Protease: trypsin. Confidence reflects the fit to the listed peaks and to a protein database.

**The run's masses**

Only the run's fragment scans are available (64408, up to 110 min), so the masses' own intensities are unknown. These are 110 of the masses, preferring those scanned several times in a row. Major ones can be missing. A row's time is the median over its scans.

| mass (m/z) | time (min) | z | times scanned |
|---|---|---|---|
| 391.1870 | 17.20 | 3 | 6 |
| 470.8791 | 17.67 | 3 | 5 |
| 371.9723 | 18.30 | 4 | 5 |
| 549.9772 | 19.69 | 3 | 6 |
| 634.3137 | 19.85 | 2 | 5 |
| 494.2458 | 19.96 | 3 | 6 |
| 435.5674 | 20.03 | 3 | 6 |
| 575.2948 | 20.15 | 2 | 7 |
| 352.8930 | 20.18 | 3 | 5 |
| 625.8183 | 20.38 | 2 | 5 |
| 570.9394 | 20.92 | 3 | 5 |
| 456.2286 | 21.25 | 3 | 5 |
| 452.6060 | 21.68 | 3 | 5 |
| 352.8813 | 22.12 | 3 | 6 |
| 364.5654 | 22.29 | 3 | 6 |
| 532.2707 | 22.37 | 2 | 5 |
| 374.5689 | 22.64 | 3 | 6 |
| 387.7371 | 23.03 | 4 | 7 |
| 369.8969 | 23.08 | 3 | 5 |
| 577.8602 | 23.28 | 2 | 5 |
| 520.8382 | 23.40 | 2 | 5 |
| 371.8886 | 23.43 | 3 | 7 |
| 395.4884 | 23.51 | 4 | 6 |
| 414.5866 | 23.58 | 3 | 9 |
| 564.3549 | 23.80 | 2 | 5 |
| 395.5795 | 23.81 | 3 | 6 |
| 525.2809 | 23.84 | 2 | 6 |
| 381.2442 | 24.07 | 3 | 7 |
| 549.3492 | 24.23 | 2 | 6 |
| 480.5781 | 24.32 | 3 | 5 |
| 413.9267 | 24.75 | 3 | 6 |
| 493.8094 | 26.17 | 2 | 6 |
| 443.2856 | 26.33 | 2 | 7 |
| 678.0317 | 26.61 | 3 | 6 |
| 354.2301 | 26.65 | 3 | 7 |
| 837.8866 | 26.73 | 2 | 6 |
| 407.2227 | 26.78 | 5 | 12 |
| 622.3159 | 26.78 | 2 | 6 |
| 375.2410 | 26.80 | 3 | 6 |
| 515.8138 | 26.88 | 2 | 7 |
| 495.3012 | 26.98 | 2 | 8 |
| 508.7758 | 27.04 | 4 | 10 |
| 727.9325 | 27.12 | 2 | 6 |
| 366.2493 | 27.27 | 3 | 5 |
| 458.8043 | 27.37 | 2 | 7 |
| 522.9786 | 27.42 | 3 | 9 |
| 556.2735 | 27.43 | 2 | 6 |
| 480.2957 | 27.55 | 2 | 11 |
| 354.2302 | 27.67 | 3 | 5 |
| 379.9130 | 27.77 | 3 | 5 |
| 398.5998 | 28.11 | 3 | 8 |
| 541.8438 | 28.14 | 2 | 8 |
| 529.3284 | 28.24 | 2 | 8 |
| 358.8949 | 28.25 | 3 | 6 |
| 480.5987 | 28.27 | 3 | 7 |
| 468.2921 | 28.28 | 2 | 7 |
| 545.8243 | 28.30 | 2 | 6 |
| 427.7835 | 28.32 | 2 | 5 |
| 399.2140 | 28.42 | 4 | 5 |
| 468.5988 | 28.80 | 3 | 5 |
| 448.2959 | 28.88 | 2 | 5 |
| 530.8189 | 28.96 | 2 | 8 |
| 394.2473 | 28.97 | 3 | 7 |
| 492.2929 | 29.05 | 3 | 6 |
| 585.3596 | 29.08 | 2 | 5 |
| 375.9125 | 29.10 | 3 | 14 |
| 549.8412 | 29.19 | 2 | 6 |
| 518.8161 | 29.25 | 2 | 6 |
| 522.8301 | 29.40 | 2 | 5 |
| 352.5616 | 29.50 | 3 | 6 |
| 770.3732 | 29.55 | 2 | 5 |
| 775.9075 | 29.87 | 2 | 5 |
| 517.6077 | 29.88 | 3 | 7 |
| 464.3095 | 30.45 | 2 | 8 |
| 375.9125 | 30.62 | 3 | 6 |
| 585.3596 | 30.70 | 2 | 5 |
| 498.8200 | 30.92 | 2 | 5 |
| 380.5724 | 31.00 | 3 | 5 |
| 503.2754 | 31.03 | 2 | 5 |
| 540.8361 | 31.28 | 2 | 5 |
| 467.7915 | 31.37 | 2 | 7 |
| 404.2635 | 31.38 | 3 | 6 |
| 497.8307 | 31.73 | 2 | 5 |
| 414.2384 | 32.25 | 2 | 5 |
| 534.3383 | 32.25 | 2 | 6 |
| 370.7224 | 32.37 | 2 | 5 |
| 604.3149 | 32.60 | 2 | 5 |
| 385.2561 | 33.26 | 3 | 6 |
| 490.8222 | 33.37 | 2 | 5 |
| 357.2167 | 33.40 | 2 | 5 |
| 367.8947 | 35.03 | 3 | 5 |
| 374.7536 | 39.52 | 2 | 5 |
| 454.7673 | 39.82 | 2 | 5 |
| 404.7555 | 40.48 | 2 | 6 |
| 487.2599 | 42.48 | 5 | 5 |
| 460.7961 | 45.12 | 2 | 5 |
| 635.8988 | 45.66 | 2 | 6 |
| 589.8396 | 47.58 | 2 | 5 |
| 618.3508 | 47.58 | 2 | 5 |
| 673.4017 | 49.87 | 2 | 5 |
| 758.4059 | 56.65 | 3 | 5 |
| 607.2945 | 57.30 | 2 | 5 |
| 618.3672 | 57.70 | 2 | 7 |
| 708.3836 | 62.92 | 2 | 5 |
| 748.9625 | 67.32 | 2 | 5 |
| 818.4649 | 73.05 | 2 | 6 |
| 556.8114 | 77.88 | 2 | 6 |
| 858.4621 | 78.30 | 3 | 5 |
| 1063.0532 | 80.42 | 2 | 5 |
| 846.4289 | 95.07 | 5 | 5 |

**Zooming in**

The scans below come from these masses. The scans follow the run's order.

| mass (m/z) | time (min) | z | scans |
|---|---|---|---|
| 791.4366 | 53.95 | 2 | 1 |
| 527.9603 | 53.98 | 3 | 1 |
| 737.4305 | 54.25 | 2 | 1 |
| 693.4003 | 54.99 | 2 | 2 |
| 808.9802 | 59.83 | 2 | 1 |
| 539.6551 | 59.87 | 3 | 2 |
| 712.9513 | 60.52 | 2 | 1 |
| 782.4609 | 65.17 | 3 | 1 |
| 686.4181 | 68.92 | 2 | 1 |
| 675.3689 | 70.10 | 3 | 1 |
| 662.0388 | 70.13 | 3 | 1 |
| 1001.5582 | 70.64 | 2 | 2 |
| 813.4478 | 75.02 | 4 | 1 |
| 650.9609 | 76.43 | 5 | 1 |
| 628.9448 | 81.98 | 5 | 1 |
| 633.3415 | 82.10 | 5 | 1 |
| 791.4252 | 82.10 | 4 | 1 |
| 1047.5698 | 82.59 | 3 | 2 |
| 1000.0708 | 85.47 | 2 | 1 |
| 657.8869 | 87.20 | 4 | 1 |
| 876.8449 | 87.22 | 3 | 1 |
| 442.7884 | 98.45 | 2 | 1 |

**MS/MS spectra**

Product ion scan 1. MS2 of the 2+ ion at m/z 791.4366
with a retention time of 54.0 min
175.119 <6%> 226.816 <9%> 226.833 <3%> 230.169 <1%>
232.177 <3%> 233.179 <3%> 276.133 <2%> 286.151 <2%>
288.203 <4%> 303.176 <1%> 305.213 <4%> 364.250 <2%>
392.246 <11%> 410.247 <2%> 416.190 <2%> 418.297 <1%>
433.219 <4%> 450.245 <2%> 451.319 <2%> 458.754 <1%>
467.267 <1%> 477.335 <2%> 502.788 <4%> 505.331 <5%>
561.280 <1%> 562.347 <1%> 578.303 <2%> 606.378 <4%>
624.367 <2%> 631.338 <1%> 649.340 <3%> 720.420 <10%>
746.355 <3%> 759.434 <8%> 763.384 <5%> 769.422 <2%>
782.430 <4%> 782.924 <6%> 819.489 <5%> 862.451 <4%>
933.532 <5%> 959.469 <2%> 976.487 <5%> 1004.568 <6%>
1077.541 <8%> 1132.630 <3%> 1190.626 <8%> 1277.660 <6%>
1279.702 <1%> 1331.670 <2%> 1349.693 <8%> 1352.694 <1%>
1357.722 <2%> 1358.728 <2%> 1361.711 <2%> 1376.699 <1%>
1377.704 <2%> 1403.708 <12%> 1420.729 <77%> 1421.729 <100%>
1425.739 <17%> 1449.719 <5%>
Assigned peaks: y1 = 175.119, y2 = 303.176, y3 = 450.245, y4 = 578.303, y5 = 649.340, y6 = 763.384, y7 = 862.451, y8 = 976.487, y9 = 1077.541, y10 = 1190.626, b1 = 392.246, b2 = 505.331, b3 = 606.378, b4 = 720.420, b5 = 819.489, b6 = 933.532, b7 = 1004.568, b8 = 1132.630, b9 = 1279.702, y2-NH3 = 286.151, y3-NH3 = 433.219, y4-NH3 = 561.280, y6-NH3 = 746.355, y8-NH3 = 959.469, a1 = 364.250, a2 = 477.335, p-H2O²⁺ = 782.430, p-NH3²⁺ = 782.924, intact tag = 305.213
Candidate: [TMTpro]-SLTNVNAQFQR (confident)

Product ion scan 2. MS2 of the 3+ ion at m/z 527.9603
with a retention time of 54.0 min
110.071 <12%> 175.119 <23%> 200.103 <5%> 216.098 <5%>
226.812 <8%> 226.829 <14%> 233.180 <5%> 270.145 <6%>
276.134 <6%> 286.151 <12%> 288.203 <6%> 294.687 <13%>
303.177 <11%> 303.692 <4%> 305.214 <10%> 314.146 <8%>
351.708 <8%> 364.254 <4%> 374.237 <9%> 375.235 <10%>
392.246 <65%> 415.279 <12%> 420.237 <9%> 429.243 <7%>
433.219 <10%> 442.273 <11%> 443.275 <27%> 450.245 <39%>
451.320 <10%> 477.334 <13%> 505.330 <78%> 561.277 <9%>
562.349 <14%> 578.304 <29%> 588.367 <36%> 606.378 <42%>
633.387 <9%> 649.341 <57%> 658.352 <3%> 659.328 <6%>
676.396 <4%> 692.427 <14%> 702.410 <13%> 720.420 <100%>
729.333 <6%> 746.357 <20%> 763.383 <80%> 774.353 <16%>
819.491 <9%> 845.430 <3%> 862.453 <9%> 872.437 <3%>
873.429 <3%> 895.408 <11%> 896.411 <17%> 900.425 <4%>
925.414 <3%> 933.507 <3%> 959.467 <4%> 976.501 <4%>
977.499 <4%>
The same neutral mass as scan 1, in a different charge state and at about the same time. Recurring here: that scan's y1, y2, y3, y4, y5, y6, y7 and y8.
Assigned peaks: y1 = 175.119, y2 = 303.177, y3 = 450.245, y4 = 578.304, y5 = 649.341, y6 = 763.383, y7 = 862.453, y8 = 976.501, b1 = 392.246, b2 = 505.330, b3 = 606.378, b4 = 720.420, b5 = 819.491, y2-NH3 = 286.151, y3-NH3 = 433.219, y4-NH3 = 561.277, y6-NH3 = 746.357, y7-NH3 = 845.430, y8-NH3 = 959.467, b3-H2O = 588.367, b4-H2O = 702.410, a1 = 364.254, a2 = 477.334, a4 = 692.427, internal AQ = 200.103, internal TN = 216.098, internal QF = 276.134, internal NAQ = 314.146, intact tag = 305.214, y8 isotope = 977.499
Candidate: [TMTpro]-SLTNVNAQFQR (confident)

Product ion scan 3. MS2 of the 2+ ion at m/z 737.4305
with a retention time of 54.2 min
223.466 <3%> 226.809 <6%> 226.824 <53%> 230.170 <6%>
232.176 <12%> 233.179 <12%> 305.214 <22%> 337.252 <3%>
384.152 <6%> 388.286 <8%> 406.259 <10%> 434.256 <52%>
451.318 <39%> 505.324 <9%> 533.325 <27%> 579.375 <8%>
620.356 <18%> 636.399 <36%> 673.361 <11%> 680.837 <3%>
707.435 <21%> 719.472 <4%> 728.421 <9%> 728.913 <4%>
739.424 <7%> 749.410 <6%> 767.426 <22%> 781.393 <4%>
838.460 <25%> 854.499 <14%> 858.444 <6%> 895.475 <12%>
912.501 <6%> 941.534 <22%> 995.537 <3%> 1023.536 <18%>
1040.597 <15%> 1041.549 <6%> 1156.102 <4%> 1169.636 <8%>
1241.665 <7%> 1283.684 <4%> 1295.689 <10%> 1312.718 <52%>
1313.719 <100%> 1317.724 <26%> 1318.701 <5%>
Assigned peaks: y1 = 451.318, y2 = 579.375, y3 = 636.399, y4 = 707.435, y5 = 854.499, y6 = 941.534, y7 = 1040.597, b1 = 434.256, b2 = 533.325, b3 = 620.356, b4 = 767.426, b5 = 838.460, b6 = 895.475, b7 = 1023.536, b4-H2O = 749.410, a1 = 406.259, a2 = 505.324, a4 = 739.424, p-H2O²⁺ = 728.421, p-NH3²⁺ = 728.913, intact tag = 305.214
Candidate: [TMTpro]-EVSFAGQK[TMTpro] (confident)

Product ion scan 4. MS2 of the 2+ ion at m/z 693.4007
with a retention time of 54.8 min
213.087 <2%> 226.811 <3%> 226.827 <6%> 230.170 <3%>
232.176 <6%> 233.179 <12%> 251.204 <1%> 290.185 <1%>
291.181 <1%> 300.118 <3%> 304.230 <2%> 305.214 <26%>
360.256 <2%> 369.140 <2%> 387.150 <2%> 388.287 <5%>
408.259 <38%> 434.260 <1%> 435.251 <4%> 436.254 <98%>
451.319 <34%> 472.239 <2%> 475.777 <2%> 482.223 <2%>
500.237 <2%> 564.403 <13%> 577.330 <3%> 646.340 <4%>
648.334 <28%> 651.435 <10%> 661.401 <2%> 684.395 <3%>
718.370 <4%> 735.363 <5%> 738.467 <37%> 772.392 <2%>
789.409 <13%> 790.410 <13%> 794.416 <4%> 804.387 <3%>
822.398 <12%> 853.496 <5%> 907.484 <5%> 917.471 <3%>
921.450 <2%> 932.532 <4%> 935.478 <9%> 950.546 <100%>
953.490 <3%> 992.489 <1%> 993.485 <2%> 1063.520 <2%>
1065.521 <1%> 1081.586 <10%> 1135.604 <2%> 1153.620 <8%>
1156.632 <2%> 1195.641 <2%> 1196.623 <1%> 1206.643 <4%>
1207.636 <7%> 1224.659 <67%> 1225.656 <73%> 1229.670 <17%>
Assigned peaks: y1 = 451.319, y2 = 564.403, y3 = 651.435, y4 = 738.467, y5 = 853.496, y6 = 950.546, y6²⁺ = 475.777, b1 = 436.254, b3 = 648.334, b4 = 735.363, b5 = 822.398, b6 = 935.478, y6-H2O = 932.532, b5-H2O = 804.387, b6-H2O = 917.471, a1 = 408.259, a6 = 907.484, p-H2O²⁺ = 684.395, internal PD = 213.087, internal PDS = 300.118, internal PDSS = 387.150, internal PDSSL = 500.237, intact tag = 305.214
Candidate: [TMTpro]-MPDSSLK[TMTpro] (confident)

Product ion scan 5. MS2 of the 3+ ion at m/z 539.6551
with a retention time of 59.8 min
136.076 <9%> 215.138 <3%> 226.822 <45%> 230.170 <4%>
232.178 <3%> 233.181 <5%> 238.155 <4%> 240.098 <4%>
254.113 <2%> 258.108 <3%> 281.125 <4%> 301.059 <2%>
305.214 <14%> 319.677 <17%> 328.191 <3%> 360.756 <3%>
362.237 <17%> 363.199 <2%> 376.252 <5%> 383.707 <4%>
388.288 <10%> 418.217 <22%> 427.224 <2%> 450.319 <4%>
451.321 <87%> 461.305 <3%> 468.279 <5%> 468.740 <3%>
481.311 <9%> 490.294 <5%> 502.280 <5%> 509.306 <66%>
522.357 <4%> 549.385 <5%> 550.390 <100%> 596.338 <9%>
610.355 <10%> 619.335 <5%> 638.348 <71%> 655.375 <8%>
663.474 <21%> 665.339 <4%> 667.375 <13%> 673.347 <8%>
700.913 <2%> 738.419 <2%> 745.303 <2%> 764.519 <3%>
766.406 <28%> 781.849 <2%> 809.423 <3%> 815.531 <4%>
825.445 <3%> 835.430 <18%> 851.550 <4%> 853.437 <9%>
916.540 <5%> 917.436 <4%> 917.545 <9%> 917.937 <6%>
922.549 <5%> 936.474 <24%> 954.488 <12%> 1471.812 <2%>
Assigned peaks: y1 = 451.321, y2 = 550.390, y3 = 663.474, y4 = 764.519, y5 = 851.550, b1 = 362.237, b2 = 509.306, b3 = 638.348, b4 = 766.406, b5 = 853.437, b6 = 954.488, b5-H2O = 835.430, b6-H2O = 936.474, a2 = 481.311, a3 = 610.355, a5 = 825.445, internal TI = 215.138, internal EQ-H2O = 240.098, internal EQ = 258.108, intact tag = 305.214
Candidate: [TMTpro]-GFEQSTIVK[TMTpro] (confident)

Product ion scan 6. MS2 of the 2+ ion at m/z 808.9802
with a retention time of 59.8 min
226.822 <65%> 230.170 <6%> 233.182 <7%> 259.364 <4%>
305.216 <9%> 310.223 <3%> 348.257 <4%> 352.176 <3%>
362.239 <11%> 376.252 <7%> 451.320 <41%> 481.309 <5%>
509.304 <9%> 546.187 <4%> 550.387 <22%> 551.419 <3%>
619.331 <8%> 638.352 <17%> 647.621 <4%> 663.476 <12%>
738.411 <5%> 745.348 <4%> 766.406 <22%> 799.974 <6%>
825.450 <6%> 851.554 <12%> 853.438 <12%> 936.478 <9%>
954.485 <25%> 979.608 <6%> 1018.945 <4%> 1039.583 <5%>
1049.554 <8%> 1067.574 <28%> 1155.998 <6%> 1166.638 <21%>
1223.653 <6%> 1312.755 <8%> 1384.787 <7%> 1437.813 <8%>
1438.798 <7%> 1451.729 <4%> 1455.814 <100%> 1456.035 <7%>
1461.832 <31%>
Same neutral mass as scan 5, at another charge and at about the same time. Recurring here: that scan's b3, b4, b5, b6, y1, y2, y3 and y5.
Assigned peaks: y1 = 451.320, y2 = 550.387, y3 = 663.476, y5 = 851.554, y6 = 979.608, b1 = 362.239, b2 = 509.304, b3 = 638.352, b4 = 766.406, b5 = 853.438, b6 = 954.485, b7 = 1067.574, b8 = 1166.638, b6-H2O = 936.478, b7-H2O = 1049.554, a2 = 481.309, a4 = 738.411, p-H2O²⁺ = 799.974, intact tag = 305.216
Candidate: [TMTpro]-GFEQSTIVK[TMTpro] (confident)

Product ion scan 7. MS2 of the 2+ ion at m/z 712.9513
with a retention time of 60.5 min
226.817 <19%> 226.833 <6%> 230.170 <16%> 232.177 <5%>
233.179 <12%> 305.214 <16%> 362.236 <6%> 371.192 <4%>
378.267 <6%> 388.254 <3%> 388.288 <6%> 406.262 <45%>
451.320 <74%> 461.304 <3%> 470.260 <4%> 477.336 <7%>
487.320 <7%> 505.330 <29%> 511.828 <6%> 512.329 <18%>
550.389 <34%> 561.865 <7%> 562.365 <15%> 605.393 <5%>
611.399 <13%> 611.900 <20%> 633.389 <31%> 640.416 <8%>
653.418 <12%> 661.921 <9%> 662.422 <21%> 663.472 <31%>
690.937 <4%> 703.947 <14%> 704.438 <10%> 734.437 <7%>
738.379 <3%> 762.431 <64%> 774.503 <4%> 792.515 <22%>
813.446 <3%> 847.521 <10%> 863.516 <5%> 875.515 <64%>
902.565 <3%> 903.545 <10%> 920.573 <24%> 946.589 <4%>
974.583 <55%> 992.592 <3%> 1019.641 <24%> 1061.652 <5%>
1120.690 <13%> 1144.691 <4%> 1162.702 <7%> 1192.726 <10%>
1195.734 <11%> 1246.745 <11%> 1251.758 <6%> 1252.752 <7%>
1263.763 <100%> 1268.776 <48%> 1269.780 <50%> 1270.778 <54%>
Assigned peaks: y1 = 451.320, y2 = 550.389, y3 = 663.472, y4 = 792.515, y5 = 920.573, y6 = 1019.641, b1 = 406.262, b2 = 505.330, b3 = 633.389, b4 = 762.431, b5 = 875.515, b6 = 974.583, y4-H2O = 774.503, y5-H2O = 902.565, y5-NH3 = 903.545, b2-H2O = 487.320, a1 = 378.267, a2 = 477.336, a3 = 605.393, a4 = 734.437, a5 = 847.521, a6 = 946.589, p-H2O²⁺ = 703.947, p-NH3²⁺ = 704.438, internal QEL = 371.192, internal VQEL = 470.260, intact tag = 305.214
Candidate: [TMTpro]-TVQELVK[TMTpro] (confident)

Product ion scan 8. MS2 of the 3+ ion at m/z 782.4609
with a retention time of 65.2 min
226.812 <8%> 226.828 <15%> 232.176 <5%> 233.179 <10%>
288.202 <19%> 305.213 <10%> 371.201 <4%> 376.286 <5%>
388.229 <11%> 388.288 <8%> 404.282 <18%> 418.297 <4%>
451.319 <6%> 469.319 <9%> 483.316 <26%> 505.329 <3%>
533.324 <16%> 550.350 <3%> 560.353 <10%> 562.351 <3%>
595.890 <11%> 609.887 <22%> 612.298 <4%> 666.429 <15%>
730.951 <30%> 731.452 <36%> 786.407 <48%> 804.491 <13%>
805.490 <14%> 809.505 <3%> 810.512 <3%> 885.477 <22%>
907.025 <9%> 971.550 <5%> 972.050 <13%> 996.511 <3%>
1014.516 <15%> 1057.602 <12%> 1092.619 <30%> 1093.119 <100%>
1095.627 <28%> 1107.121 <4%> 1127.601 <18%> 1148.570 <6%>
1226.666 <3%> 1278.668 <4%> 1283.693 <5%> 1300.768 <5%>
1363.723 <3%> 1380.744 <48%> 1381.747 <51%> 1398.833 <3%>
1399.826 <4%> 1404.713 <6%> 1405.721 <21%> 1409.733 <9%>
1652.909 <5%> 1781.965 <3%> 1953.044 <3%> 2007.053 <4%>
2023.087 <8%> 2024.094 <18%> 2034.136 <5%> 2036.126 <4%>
Assigned peaks: y3 = 388.229, y7 = 786.407, y8 = 885.477, y9 = 1014.516, y10 = 1127.601, y11 = 1226.666, y12 = 1283.693, y13 = 1380.744, y14²⁺ = 907.025, y15²⁺ = 971.550, b1 = 404.282, b2 = 533.324, b3²⁺ = 483.316, b5²⁺ = 560.353, b6²⁺ = 609.887, b7²⁺ = 666.429, b8²⁺ = 730.951, y3-NH3 = 371.201, y9-H2O = 996.511, y13-NH3 = 1363.723, a1 = 376.286, a2 = 505.329, internal PTAENV = 612.298, intact tag = 305.213, b8²⁺ isotope = 731.452, y13 isotope = 1381.747
Candidate: [TMTpro]-VEK[TMTpro]PGVLEVPTAENVR (confident)

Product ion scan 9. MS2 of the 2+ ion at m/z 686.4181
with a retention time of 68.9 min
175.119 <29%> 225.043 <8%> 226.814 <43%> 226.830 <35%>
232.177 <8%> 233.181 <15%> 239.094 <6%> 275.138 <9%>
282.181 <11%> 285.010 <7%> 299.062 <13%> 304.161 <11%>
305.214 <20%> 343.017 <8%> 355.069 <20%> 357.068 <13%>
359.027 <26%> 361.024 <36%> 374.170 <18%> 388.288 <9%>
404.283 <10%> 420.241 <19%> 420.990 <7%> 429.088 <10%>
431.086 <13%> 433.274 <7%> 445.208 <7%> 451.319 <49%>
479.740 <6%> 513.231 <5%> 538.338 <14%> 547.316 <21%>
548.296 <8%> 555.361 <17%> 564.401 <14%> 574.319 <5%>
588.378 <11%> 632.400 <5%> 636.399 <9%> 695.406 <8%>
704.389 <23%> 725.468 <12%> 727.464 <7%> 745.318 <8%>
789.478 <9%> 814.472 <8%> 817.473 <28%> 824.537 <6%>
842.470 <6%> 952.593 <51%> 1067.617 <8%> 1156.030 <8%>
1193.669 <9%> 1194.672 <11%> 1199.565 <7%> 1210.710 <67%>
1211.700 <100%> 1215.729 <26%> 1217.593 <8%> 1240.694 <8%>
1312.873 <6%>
Assigned peaks: y1 = 175.119, y5 = 555.361, y7 = 725.468, y8 = 824.537, y9 = 952.593, b1 = 420.241, b2 = 548.296, b4 = 704.389, b5 = 817.473, y5-NH3 = 538.338, a5 = 789.478, internal IPA = 282.181, intact tag = 305.214
Candidate: [TMTpro]-DQVGIPALVR (confident)

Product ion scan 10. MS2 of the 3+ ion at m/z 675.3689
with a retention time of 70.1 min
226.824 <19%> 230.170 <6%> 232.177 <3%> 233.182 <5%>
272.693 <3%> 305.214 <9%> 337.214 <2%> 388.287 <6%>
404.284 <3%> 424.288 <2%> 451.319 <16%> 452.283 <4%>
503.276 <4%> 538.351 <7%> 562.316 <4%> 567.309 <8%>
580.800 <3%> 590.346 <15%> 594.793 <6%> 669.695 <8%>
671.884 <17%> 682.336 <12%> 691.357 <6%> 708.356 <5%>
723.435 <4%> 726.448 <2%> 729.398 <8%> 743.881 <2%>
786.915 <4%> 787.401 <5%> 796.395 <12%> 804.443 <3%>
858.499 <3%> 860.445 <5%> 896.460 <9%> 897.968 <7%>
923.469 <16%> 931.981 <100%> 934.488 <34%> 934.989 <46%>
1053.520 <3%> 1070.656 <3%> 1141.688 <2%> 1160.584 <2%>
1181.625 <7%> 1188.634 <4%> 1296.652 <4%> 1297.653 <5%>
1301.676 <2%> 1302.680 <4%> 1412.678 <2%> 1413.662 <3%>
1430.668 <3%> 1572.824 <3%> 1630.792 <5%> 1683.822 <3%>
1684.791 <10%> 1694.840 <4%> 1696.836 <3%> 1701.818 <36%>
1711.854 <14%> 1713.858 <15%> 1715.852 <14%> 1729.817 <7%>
Assigned peaks: -
Candidate: not identified

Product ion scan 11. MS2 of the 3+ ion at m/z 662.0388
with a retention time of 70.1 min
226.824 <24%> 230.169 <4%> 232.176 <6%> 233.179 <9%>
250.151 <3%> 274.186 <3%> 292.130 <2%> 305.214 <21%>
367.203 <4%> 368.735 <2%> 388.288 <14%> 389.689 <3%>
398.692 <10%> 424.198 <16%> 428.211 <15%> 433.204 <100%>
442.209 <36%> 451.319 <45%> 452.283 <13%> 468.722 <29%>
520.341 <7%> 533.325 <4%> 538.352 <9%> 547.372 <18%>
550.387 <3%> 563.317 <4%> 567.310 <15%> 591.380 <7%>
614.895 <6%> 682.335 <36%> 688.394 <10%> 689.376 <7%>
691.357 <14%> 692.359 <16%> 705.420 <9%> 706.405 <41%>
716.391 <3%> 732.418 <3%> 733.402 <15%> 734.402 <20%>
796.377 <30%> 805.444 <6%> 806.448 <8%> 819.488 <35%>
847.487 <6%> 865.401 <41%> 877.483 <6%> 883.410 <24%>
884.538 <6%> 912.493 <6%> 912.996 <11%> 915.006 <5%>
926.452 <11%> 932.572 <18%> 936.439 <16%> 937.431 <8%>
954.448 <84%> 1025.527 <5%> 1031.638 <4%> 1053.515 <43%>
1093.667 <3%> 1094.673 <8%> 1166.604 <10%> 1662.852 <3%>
Assigned peaks: y1 = 451.319, y2 = 520.341, y3 = 591.380, y4 = 705.420, b1 = 452.283, b2 = 567.310, b3 = 682.335, b4 = 796.377, b5 = 883.410, b6 = 954.448, b7 = 1053.515, b8 = 1166.604, y4-NH3 = 688.394, b5-H2O = 865.401, b6-H2O = 936.439, a6 = 926.452, a7 = 1025.527, intact tag = 305.214
Candidate: [TMTpro]-FDDNSAVLINAS[Dehydrated]K[TMTpro] (leaning)

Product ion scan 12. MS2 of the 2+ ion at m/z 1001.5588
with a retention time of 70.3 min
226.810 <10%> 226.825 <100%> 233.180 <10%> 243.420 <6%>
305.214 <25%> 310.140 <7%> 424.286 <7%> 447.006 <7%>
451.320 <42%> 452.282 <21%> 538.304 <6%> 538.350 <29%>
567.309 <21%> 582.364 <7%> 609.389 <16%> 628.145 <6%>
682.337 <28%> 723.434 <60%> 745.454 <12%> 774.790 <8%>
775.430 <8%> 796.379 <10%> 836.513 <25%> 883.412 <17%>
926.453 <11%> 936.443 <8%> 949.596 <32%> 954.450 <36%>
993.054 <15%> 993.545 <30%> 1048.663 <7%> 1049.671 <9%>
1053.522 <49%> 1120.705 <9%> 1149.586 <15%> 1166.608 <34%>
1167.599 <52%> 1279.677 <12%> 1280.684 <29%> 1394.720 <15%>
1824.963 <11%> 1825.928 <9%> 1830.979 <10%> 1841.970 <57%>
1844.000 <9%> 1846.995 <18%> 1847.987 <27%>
Assigned peaks: y1 = 451.320, y2 = 538.350, y3 = 609.389, y4 = 723.434, y5 = 836.513, y6 = 949.596, y7 = 1048.663, b1 = 452.282, b2 = 567.309, b3 = 682.337, b4 = 796.379, b5 = 883.412, b6 = 954.450, b7 = 1053.522, b8 = 1166.608, b9 = 1279.677, b6-H2O = 936.443, b8-NH3 = 1149.586, a1 = 424.286, a6 = 926.453, p-NH3²⁺ = 993.054, intact tag = 305.214
Candidate: [TMTpro]-FDDNSAVLINASK[TMTpro] (confident)

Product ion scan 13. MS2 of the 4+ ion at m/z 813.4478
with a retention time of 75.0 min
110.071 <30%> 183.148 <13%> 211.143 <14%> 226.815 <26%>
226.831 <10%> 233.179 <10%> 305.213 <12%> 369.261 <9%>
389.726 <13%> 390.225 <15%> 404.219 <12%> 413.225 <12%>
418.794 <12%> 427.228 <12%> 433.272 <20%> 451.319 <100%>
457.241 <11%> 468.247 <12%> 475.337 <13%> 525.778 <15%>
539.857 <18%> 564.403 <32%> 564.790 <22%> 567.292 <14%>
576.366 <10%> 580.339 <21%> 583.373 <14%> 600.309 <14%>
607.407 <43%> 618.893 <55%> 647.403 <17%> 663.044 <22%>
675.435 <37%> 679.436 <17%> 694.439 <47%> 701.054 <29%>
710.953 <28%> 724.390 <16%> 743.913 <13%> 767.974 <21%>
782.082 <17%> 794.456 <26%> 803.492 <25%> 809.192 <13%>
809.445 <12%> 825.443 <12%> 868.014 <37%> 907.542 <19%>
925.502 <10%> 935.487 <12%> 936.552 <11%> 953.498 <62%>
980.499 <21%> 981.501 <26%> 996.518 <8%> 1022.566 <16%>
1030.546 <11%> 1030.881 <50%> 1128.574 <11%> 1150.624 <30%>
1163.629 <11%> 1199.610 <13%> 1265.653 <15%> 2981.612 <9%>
Assigned peaks: y1 = 451.319, y2 = 564.403, y3 = 679.436, y4 = 794.456, y5 = 907.542, y6 = 1022.566, y8 = 1150.624, y9 = 1265.653, b1²⁺ = 369.261, b2²⁺ = 418.794, b3²⁺ = 475.337, b4²⁺ = 539.857, b5²⁺ = 583.373, b6²⁺ = 618.893, b7²⁺ = 675.435, b8²⁺ = 710.953, b9²⁺ = 767.974, b10²⁺ = 803.492, b11²⁺ = 868.014, b14³⁺ = 701.054, b17³⁺ = 782.082, p-NH3⁴⁺ = 809.192, Imm-H = 110.071, intact tag = 305.213, p-NH3⁴⁺ isotope = 809.445
Candidate: [TMTpro]-K[TMTpro]VLESAIANAEHNDGADIDDLK[TMTpro] (confident)
Probable second peptide in the scan: [TMTpro]-QFSGTQPLYTLDGDGTLTNNQSGVK[TMTpro] [z=4] - b2 = 580.339, y3 = 607.407, y4 = 694.439, b4 = 724.390, b5 = 825.443, b6 = 953.498, b8 = 1163.629

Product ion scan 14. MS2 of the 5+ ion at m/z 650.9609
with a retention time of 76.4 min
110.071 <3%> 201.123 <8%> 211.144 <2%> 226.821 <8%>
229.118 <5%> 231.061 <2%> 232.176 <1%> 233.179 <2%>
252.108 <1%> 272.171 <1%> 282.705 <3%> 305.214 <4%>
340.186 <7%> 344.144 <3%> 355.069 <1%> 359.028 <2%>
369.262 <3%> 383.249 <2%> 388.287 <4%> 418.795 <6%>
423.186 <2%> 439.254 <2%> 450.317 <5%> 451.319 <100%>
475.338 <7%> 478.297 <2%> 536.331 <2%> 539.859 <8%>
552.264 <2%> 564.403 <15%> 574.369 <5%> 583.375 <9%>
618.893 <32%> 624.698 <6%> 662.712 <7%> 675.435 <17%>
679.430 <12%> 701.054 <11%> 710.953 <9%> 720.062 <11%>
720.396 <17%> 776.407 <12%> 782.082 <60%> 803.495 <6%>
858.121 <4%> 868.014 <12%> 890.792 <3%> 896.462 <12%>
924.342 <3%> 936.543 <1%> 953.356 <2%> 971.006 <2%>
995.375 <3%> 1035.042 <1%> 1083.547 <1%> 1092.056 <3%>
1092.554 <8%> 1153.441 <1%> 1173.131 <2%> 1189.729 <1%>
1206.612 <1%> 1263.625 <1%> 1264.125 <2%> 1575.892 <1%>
Same neutral mass as scan 13, at another charge. Shared peaks include scan 13's b8²⁺, b10²⁺, b11²⁺, b14³⁺, b17³⁺, y1, y2 and y3.
Assigned peaks: y1 = 451.319, y2 = 564.403, y2²⁺ = 282.705, y3 = 679.430, b1²⁺ = 369.262, b2²⁺ = 418.795, b3²⁺ = 475.338, b4²⁺ = 539.859, b5²⁺ = 583.375, b6²⁺ = 618.893, b7²⁺ = 675.435, b8²⁺ = 710.953, b10²⁺ = 803.495, b11²⁺ = 868.014, b12²⁺ = 936.543, b12³⁺ = 624.698, b13³⁺ = 662.712, b14³⁺ = 701.054, b15³⁺ = 720.062, b17³⁺ = 782.082, b19³⁺ = 858.121, b20³⁺ = 896.462, b5-H2O²⁺ = 574.369, internal DI-CO = 201.123, internal DI = 229.118, internal DD = 231.061, internal HN = 252.108, internal DID = 344.144, Imm-H = 110.071, intact tag = 305.214, b15³⁺ isotope = 720.396
Candidate: [TMTpro]-K[TMTpro]VLESAIANAEHNDGADIDDLK[TMTpro] (confident)

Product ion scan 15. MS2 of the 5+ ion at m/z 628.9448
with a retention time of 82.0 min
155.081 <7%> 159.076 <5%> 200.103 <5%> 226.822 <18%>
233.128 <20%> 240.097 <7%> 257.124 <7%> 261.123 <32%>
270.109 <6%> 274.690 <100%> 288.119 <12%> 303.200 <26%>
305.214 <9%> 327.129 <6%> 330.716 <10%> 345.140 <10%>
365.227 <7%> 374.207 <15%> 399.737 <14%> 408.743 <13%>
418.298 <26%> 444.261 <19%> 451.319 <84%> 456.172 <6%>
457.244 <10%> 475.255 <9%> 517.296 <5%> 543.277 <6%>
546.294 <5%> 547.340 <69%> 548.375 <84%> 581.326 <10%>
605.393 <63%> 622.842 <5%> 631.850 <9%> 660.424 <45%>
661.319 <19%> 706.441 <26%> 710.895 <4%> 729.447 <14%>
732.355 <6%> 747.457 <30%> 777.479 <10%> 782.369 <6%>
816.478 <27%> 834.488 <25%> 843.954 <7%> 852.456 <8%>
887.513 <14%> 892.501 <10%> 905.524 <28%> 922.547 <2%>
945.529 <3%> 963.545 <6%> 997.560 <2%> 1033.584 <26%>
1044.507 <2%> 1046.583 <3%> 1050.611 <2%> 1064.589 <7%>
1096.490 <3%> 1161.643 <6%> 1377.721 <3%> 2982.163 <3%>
Assigned peaks: y1 = 451.319, y2 = 548.375, y2²⁺ = 274.690, y3 = 605.393, y3²⁺ = 303.200, y4 = 706.441, y5 = 777.479, y6 = 892.501, y7 = 963.545, y8 = 1064.589, b1 = 418.298, b2 = 547.340, b3 = 660.424, b4 = 747.457, b5 = 834.488, b6 = 905.524, b7 = 1033.584, b8 = 1161.643, b10 = 1377.721, y7-H2O = 945.529, y8-H2O = 1046.583, b4-H2O = 729.447, b5-H2O = 816.478, b6-H2O = 887.513, internal GP = 155.081, internal SA = 159.076, internal AQ = 200.103, internal PY-CO = 233.128, internal QQ = 257.124, internal PY = 261.123, internal TAD-H2O = 270.109, internal TAD = 288.119, internal QTD-H2O = 327.129, internal QTD = 345.140, internal LPY = 374.207, internal PYIT = 475.255, internal PYITA = 546.294, internal PYITAD = 661.319, intact tag = 305.214
Candidate: [TMTpro]-IELSSAQQTDVNLPYITADATGPK[TMTpro] (confident)

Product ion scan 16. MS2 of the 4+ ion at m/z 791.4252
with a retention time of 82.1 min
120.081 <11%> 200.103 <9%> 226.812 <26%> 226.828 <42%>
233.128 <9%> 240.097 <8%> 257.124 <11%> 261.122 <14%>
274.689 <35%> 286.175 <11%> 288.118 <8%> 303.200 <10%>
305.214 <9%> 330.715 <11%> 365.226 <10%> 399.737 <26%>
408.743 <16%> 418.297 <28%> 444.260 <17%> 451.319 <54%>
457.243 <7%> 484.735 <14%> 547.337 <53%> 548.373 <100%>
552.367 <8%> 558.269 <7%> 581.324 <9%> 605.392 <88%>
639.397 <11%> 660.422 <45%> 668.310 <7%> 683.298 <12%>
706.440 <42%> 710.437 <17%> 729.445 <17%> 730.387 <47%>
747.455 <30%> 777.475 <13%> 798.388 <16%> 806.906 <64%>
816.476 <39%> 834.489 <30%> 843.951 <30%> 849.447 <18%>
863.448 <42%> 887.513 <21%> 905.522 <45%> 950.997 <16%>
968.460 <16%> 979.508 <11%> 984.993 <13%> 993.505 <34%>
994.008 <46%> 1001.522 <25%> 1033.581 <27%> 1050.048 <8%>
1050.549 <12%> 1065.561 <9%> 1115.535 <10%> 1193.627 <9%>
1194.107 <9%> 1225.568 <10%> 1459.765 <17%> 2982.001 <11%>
Assigned peaks: -
Candidate: none found

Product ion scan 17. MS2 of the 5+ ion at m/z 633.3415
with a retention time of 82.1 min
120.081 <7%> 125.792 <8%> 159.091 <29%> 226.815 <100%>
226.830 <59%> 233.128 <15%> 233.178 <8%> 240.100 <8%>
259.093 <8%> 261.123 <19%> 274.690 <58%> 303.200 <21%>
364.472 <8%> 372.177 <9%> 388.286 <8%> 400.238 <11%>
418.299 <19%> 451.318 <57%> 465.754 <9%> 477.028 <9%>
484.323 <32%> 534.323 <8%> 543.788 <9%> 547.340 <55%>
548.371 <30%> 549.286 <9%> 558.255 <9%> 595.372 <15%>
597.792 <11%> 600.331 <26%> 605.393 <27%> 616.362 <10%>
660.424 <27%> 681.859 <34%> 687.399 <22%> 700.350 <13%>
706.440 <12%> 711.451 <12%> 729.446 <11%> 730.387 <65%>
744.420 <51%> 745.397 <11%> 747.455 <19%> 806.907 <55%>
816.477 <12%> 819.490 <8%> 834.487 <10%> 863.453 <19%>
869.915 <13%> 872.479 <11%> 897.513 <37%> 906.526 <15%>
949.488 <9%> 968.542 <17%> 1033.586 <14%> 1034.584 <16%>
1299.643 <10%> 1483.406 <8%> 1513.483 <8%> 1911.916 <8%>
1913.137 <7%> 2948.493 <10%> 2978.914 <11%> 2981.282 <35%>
Against scan 15, this peptide measures about 21.98 Da heavier. Shared peaks include that scan's b5, b7, y1, y2, y2²⁺, y3, y3²⁺ and y4.
Assigned peaks: y1 = 451.318, y2 = 548.371, y2²⁺ = 274.690, y3 = 605.393, y3²⁺ = 303.200, y4 = 706.440, y8²⁺ = 543.788, y9²⁺ = 600.331, y10²⁺ = 681.859, y11²⁺ = 730.387, b1 = 418.299, b2 = 547.340, b3 = 660.424, b4 = 747.455, b5 = 834.487, b7 = 1033.586, b4-H2O = 729.446, b5-H2O = 816.477, b7 isotope = 1034.584
Candidate: [TMTpro]-IELSSAQQTDVNLPYITADATGPK[TMTpro] plus a sodium ion in place of a proton (+21.982 Da), site not determined (fairly confident)

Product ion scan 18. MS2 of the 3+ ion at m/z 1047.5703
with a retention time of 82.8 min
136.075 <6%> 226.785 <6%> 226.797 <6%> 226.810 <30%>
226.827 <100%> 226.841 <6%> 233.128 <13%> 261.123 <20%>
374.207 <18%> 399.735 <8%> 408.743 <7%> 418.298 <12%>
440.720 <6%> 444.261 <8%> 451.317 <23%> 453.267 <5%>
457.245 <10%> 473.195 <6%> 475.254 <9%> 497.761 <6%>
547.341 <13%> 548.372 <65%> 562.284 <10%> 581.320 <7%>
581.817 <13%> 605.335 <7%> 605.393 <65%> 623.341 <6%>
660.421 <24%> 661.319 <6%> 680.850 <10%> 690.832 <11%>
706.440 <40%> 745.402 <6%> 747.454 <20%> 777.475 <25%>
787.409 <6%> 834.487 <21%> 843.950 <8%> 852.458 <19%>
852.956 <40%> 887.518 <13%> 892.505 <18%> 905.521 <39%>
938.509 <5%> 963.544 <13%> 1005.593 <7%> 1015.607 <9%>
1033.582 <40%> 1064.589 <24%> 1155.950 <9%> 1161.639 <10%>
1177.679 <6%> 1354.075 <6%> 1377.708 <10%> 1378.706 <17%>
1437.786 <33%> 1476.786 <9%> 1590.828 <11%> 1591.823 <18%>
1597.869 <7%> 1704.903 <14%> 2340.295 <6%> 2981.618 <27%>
Same neutral mass as scan 15, in a different charge state. Shared peaks include that scan's y1, y2, y3, y4, y5, y6, y7 and y8.
Assigned peaks: y1 = 451.317, y2 = 548.372, y3 = 605.393, y4 = 706.440, y5 = 777.475, y6 = 892.505, y7 = 963.544, y8 = 1064.589, y9 = 1177.679, y11 = 1437.786, b1 = 418.298, b2 = 547.341, b3 = 660.421, b4 = 747.454, b5 = 834.487, b6 = 905.521, b7 = 1033.582, b8 = 1161.639, b10 = 1377.708, b11 = 1476.786, b12 = 1590.828, b6-H2O = 887.518, a7 = 1005.593, internal PY-CO = 233.128, internal PY = 261.123, internal LPY = 374.207, internal QQTD = 473.195, internal PYIT = 475.254, internal PYITAD = 661.319, Imm-Y = 136.075, b10 isotope = 1378.706, b12 isotope = 1591.823
Candidate: [TMTpro]-IELSSAQQTDVNLPYITADATGPK[TMTpro] (confident)

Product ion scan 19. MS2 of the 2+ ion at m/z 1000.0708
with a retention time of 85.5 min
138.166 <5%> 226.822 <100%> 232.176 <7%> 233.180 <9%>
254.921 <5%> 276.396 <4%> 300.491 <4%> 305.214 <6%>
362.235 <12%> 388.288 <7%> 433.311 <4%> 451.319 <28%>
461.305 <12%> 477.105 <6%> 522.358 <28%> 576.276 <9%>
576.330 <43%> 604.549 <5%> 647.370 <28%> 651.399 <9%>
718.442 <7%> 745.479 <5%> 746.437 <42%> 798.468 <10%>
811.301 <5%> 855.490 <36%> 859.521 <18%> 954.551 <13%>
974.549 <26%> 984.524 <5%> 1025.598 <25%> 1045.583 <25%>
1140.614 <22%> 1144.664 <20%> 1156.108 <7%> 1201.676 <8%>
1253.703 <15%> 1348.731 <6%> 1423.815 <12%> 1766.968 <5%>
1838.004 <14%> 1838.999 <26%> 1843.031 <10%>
Assigned peaks: y1 = 451.319, y2 = 522.358, y3 = 651.399, y4 = 798.468, y5 = 855.490, y6 = 954.551, y7 = 1025.598, y8 = 1140.614, y9 = 1253.703, y11 = 1423.815, b1 = 362.235, b2 = 461.305, b3 = 576.330, b4 = 647.370, b5 = 746.437, b6 = 859.521, b7 = 974.549, b8 = 1045.583, b9 = 1144.664, b10 = 1201.676, b11 = 1348.731, a2 = 433.311, a5 = 718.442, intact tag = 305.214
Candidate: [TMTpro]-GVDAVIDAVGFEAK[TMTpro] (confident)

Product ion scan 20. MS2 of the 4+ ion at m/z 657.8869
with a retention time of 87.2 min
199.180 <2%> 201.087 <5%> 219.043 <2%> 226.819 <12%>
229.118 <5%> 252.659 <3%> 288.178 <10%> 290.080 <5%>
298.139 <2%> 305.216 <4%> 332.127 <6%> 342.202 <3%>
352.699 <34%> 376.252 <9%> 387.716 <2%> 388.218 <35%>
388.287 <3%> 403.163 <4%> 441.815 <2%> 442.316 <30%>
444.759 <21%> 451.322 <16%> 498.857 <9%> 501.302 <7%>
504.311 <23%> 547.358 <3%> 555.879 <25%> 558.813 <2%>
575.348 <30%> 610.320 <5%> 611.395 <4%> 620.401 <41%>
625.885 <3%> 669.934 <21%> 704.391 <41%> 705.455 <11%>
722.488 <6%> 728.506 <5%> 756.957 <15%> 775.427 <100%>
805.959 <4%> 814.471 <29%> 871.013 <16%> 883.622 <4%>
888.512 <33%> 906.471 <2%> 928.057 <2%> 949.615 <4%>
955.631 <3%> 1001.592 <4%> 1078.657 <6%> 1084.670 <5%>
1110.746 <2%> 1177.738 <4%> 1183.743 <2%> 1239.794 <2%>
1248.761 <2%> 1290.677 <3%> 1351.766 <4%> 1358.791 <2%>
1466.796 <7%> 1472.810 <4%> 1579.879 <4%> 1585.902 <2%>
Assigned peaks: y1 = 451.322, y2 = 883.622, y2²⁺ = 442.316, y3²⁺ = 498.857, y4 = 1110.746, y4²⁺ = 555.879, y5 = 1239.794, y5²⁺ = 620.401, y6²⁺ = 669.934, y7²⁺ = 705.455, y8²⁺ = 756.957, y9²⁺ = 814.471, y10²⁺ = 871.013, b1 = 376.252, b2 = 504.311, b3 = 575.348, b4 = 704.391, b5 = 775.427, b6 = 888.512, b7 = 1001.592, b10 = 1290.677, y5-H2O²⁺ = 611.395, y9-NH3²⁺ = 805.959, a3 = 547.358, internal AE = 201.087, internal DC = 219.043, internal LD = 229.118, internal DCA = 290.080, internal LDC = 332.127, internal ILD = 342.202, internal LDCA = 403.163, intact tag = 305.216
Candidate: [TMTpro]-AQAEAILDCAVENIK[TMTpro]K[TMTpro] (confident)

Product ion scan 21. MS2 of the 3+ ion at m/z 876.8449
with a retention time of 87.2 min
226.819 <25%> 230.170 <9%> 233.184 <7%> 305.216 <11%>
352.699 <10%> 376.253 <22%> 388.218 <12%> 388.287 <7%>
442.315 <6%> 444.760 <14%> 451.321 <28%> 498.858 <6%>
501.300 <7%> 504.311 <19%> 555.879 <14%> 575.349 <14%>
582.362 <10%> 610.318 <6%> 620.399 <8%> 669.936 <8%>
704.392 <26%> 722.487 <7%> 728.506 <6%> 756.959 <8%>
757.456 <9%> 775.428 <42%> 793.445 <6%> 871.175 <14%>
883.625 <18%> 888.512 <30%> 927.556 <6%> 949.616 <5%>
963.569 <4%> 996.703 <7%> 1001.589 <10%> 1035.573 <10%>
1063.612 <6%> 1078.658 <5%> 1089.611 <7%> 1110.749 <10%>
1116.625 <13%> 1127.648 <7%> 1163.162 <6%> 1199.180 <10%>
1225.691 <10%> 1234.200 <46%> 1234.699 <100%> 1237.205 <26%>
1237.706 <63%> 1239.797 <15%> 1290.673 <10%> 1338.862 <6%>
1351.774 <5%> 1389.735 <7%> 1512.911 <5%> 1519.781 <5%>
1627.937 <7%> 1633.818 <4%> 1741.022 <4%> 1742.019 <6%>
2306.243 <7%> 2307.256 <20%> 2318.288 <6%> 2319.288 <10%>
Same neutral mass as scan 20, in a different charge state and at about the same time. Shared peaks include that scan's y2²⁺, y3²⁺, y4, y4²⁺, y5, y5²⁺, y6²⁺ and y8²⁺.
Assigned peaks: y1 = 451.321, y2 = 883.625, y2²⁺ = 442.315, y3 = 996.703, y3²⁺ = 498.858, y4 = 1110.749, y4²⁺ = 555.879, y5 = 1239.797, y5²⁺ = 620.399, y6 = 1338.862, y6²⁺ = 669.936, y8 = 1512.911, y8²⁺ = 756.959, y9 = 1627.937, y10 = 1741.022, y11²⁺ = 927.556, b1 = 376.253, b2 = 504.311, b3 = 575.349, b4 = 704.392, b5 = 775.428, b6 = 888.512, b7 = 1001.589, b8 = 1116.625, b10 = 1290.673, b11 = 1389.735, b15²⁺ = 1089.611, p-NH3³⁺ = 871.175, intact tag = 305.216, y8²⁺ isotope = 757.456, y10 isotope = 1742.019
Candidate: [TMTpro]-AQAEAILDCAVENIK[TMTpro]K[TMTpro] (confident)

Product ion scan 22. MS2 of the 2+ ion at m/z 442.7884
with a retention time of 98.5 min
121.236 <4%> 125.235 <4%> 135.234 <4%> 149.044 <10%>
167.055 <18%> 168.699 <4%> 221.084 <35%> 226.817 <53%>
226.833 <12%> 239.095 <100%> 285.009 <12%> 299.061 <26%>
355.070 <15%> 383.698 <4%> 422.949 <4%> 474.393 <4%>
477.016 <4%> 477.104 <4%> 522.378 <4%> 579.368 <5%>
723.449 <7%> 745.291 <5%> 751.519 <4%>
Assigned peaks: -
Candidate: unassigned

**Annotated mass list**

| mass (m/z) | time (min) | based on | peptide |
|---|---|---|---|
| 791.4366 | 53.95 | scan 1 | [TMTpro]-SLTNVNAQFQR |
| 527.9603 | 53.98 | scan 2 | [TMTpro]-SLTNVNAQFQR |
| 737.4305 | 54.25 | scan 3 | [TMTpro]-EVSFAGQK[TMTpro] |
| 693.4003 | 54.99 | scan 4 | [TMTpro]-MPDSSLK[TMTpro] |
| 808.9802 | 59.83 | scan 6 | [TMTpro]-GFEQSTIVK[TMTpro] |
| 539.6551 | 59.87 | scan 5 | [TMTpro]-GFEQSTIVK[TMTpro] |
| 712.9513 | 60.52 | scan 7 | [TMTpro]-TVQELVK[TMTpro] |
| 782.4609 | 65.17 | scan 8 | [TMTpro]-VEK[TMTpro]PGVLEVPTAENVR |
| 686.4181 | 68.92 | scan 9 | [TMTpro]-DQVGIPALVR |
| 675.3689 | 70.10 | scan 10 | unlabelled |
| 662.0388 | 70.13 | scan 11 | [TMTpro]-FDDNSAVLINAS[Dehydrated]K[TMTpro] (uncertain) |
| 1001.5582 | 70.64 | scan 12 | [TMTpro]-FDDNSAVLINASK[TMTpro] |
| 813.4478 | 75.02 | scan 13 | [TMTpro]-K[TMTpro]VLESAIANAEHNDGADIDDLK[TMTpro] |
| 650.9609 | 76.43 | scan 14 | [TMTpro]-K[TMTpro]VLESAIANAEHNDGADIDDLK[TMTpro] |
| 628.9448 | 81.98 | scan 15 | [TMTpro]-IELSSAQQTDVNLPYITADATGPK[TMTpro] |
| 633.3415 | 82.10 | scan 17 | [TMTpro]-IELSSAQQTDVNLPYITADATGPK[TMTpro] plus a sodium ion in place of a proton (+21.982 Da), site not determined |
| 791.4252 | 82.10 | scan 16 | unlabelled |
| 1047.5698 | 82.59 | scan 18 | [TMTpro]-IELSSAQQTDVNLPYITADATGPK[TMTpro] |
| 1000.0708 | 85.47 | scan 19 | [TMTpro]-GVDAVIDAVGFEAK[TMTpro] |
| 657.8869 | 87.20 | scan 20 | [TMTpro]-AQAEAILDCAVENIK[TMTpro]K[TMTpro] |
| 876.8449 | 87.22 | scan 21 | [TMTpro]-AQAEAILDCAVENIK[TMTpro]K[TMTpro] |
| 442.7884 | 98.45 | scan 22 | unlabelled |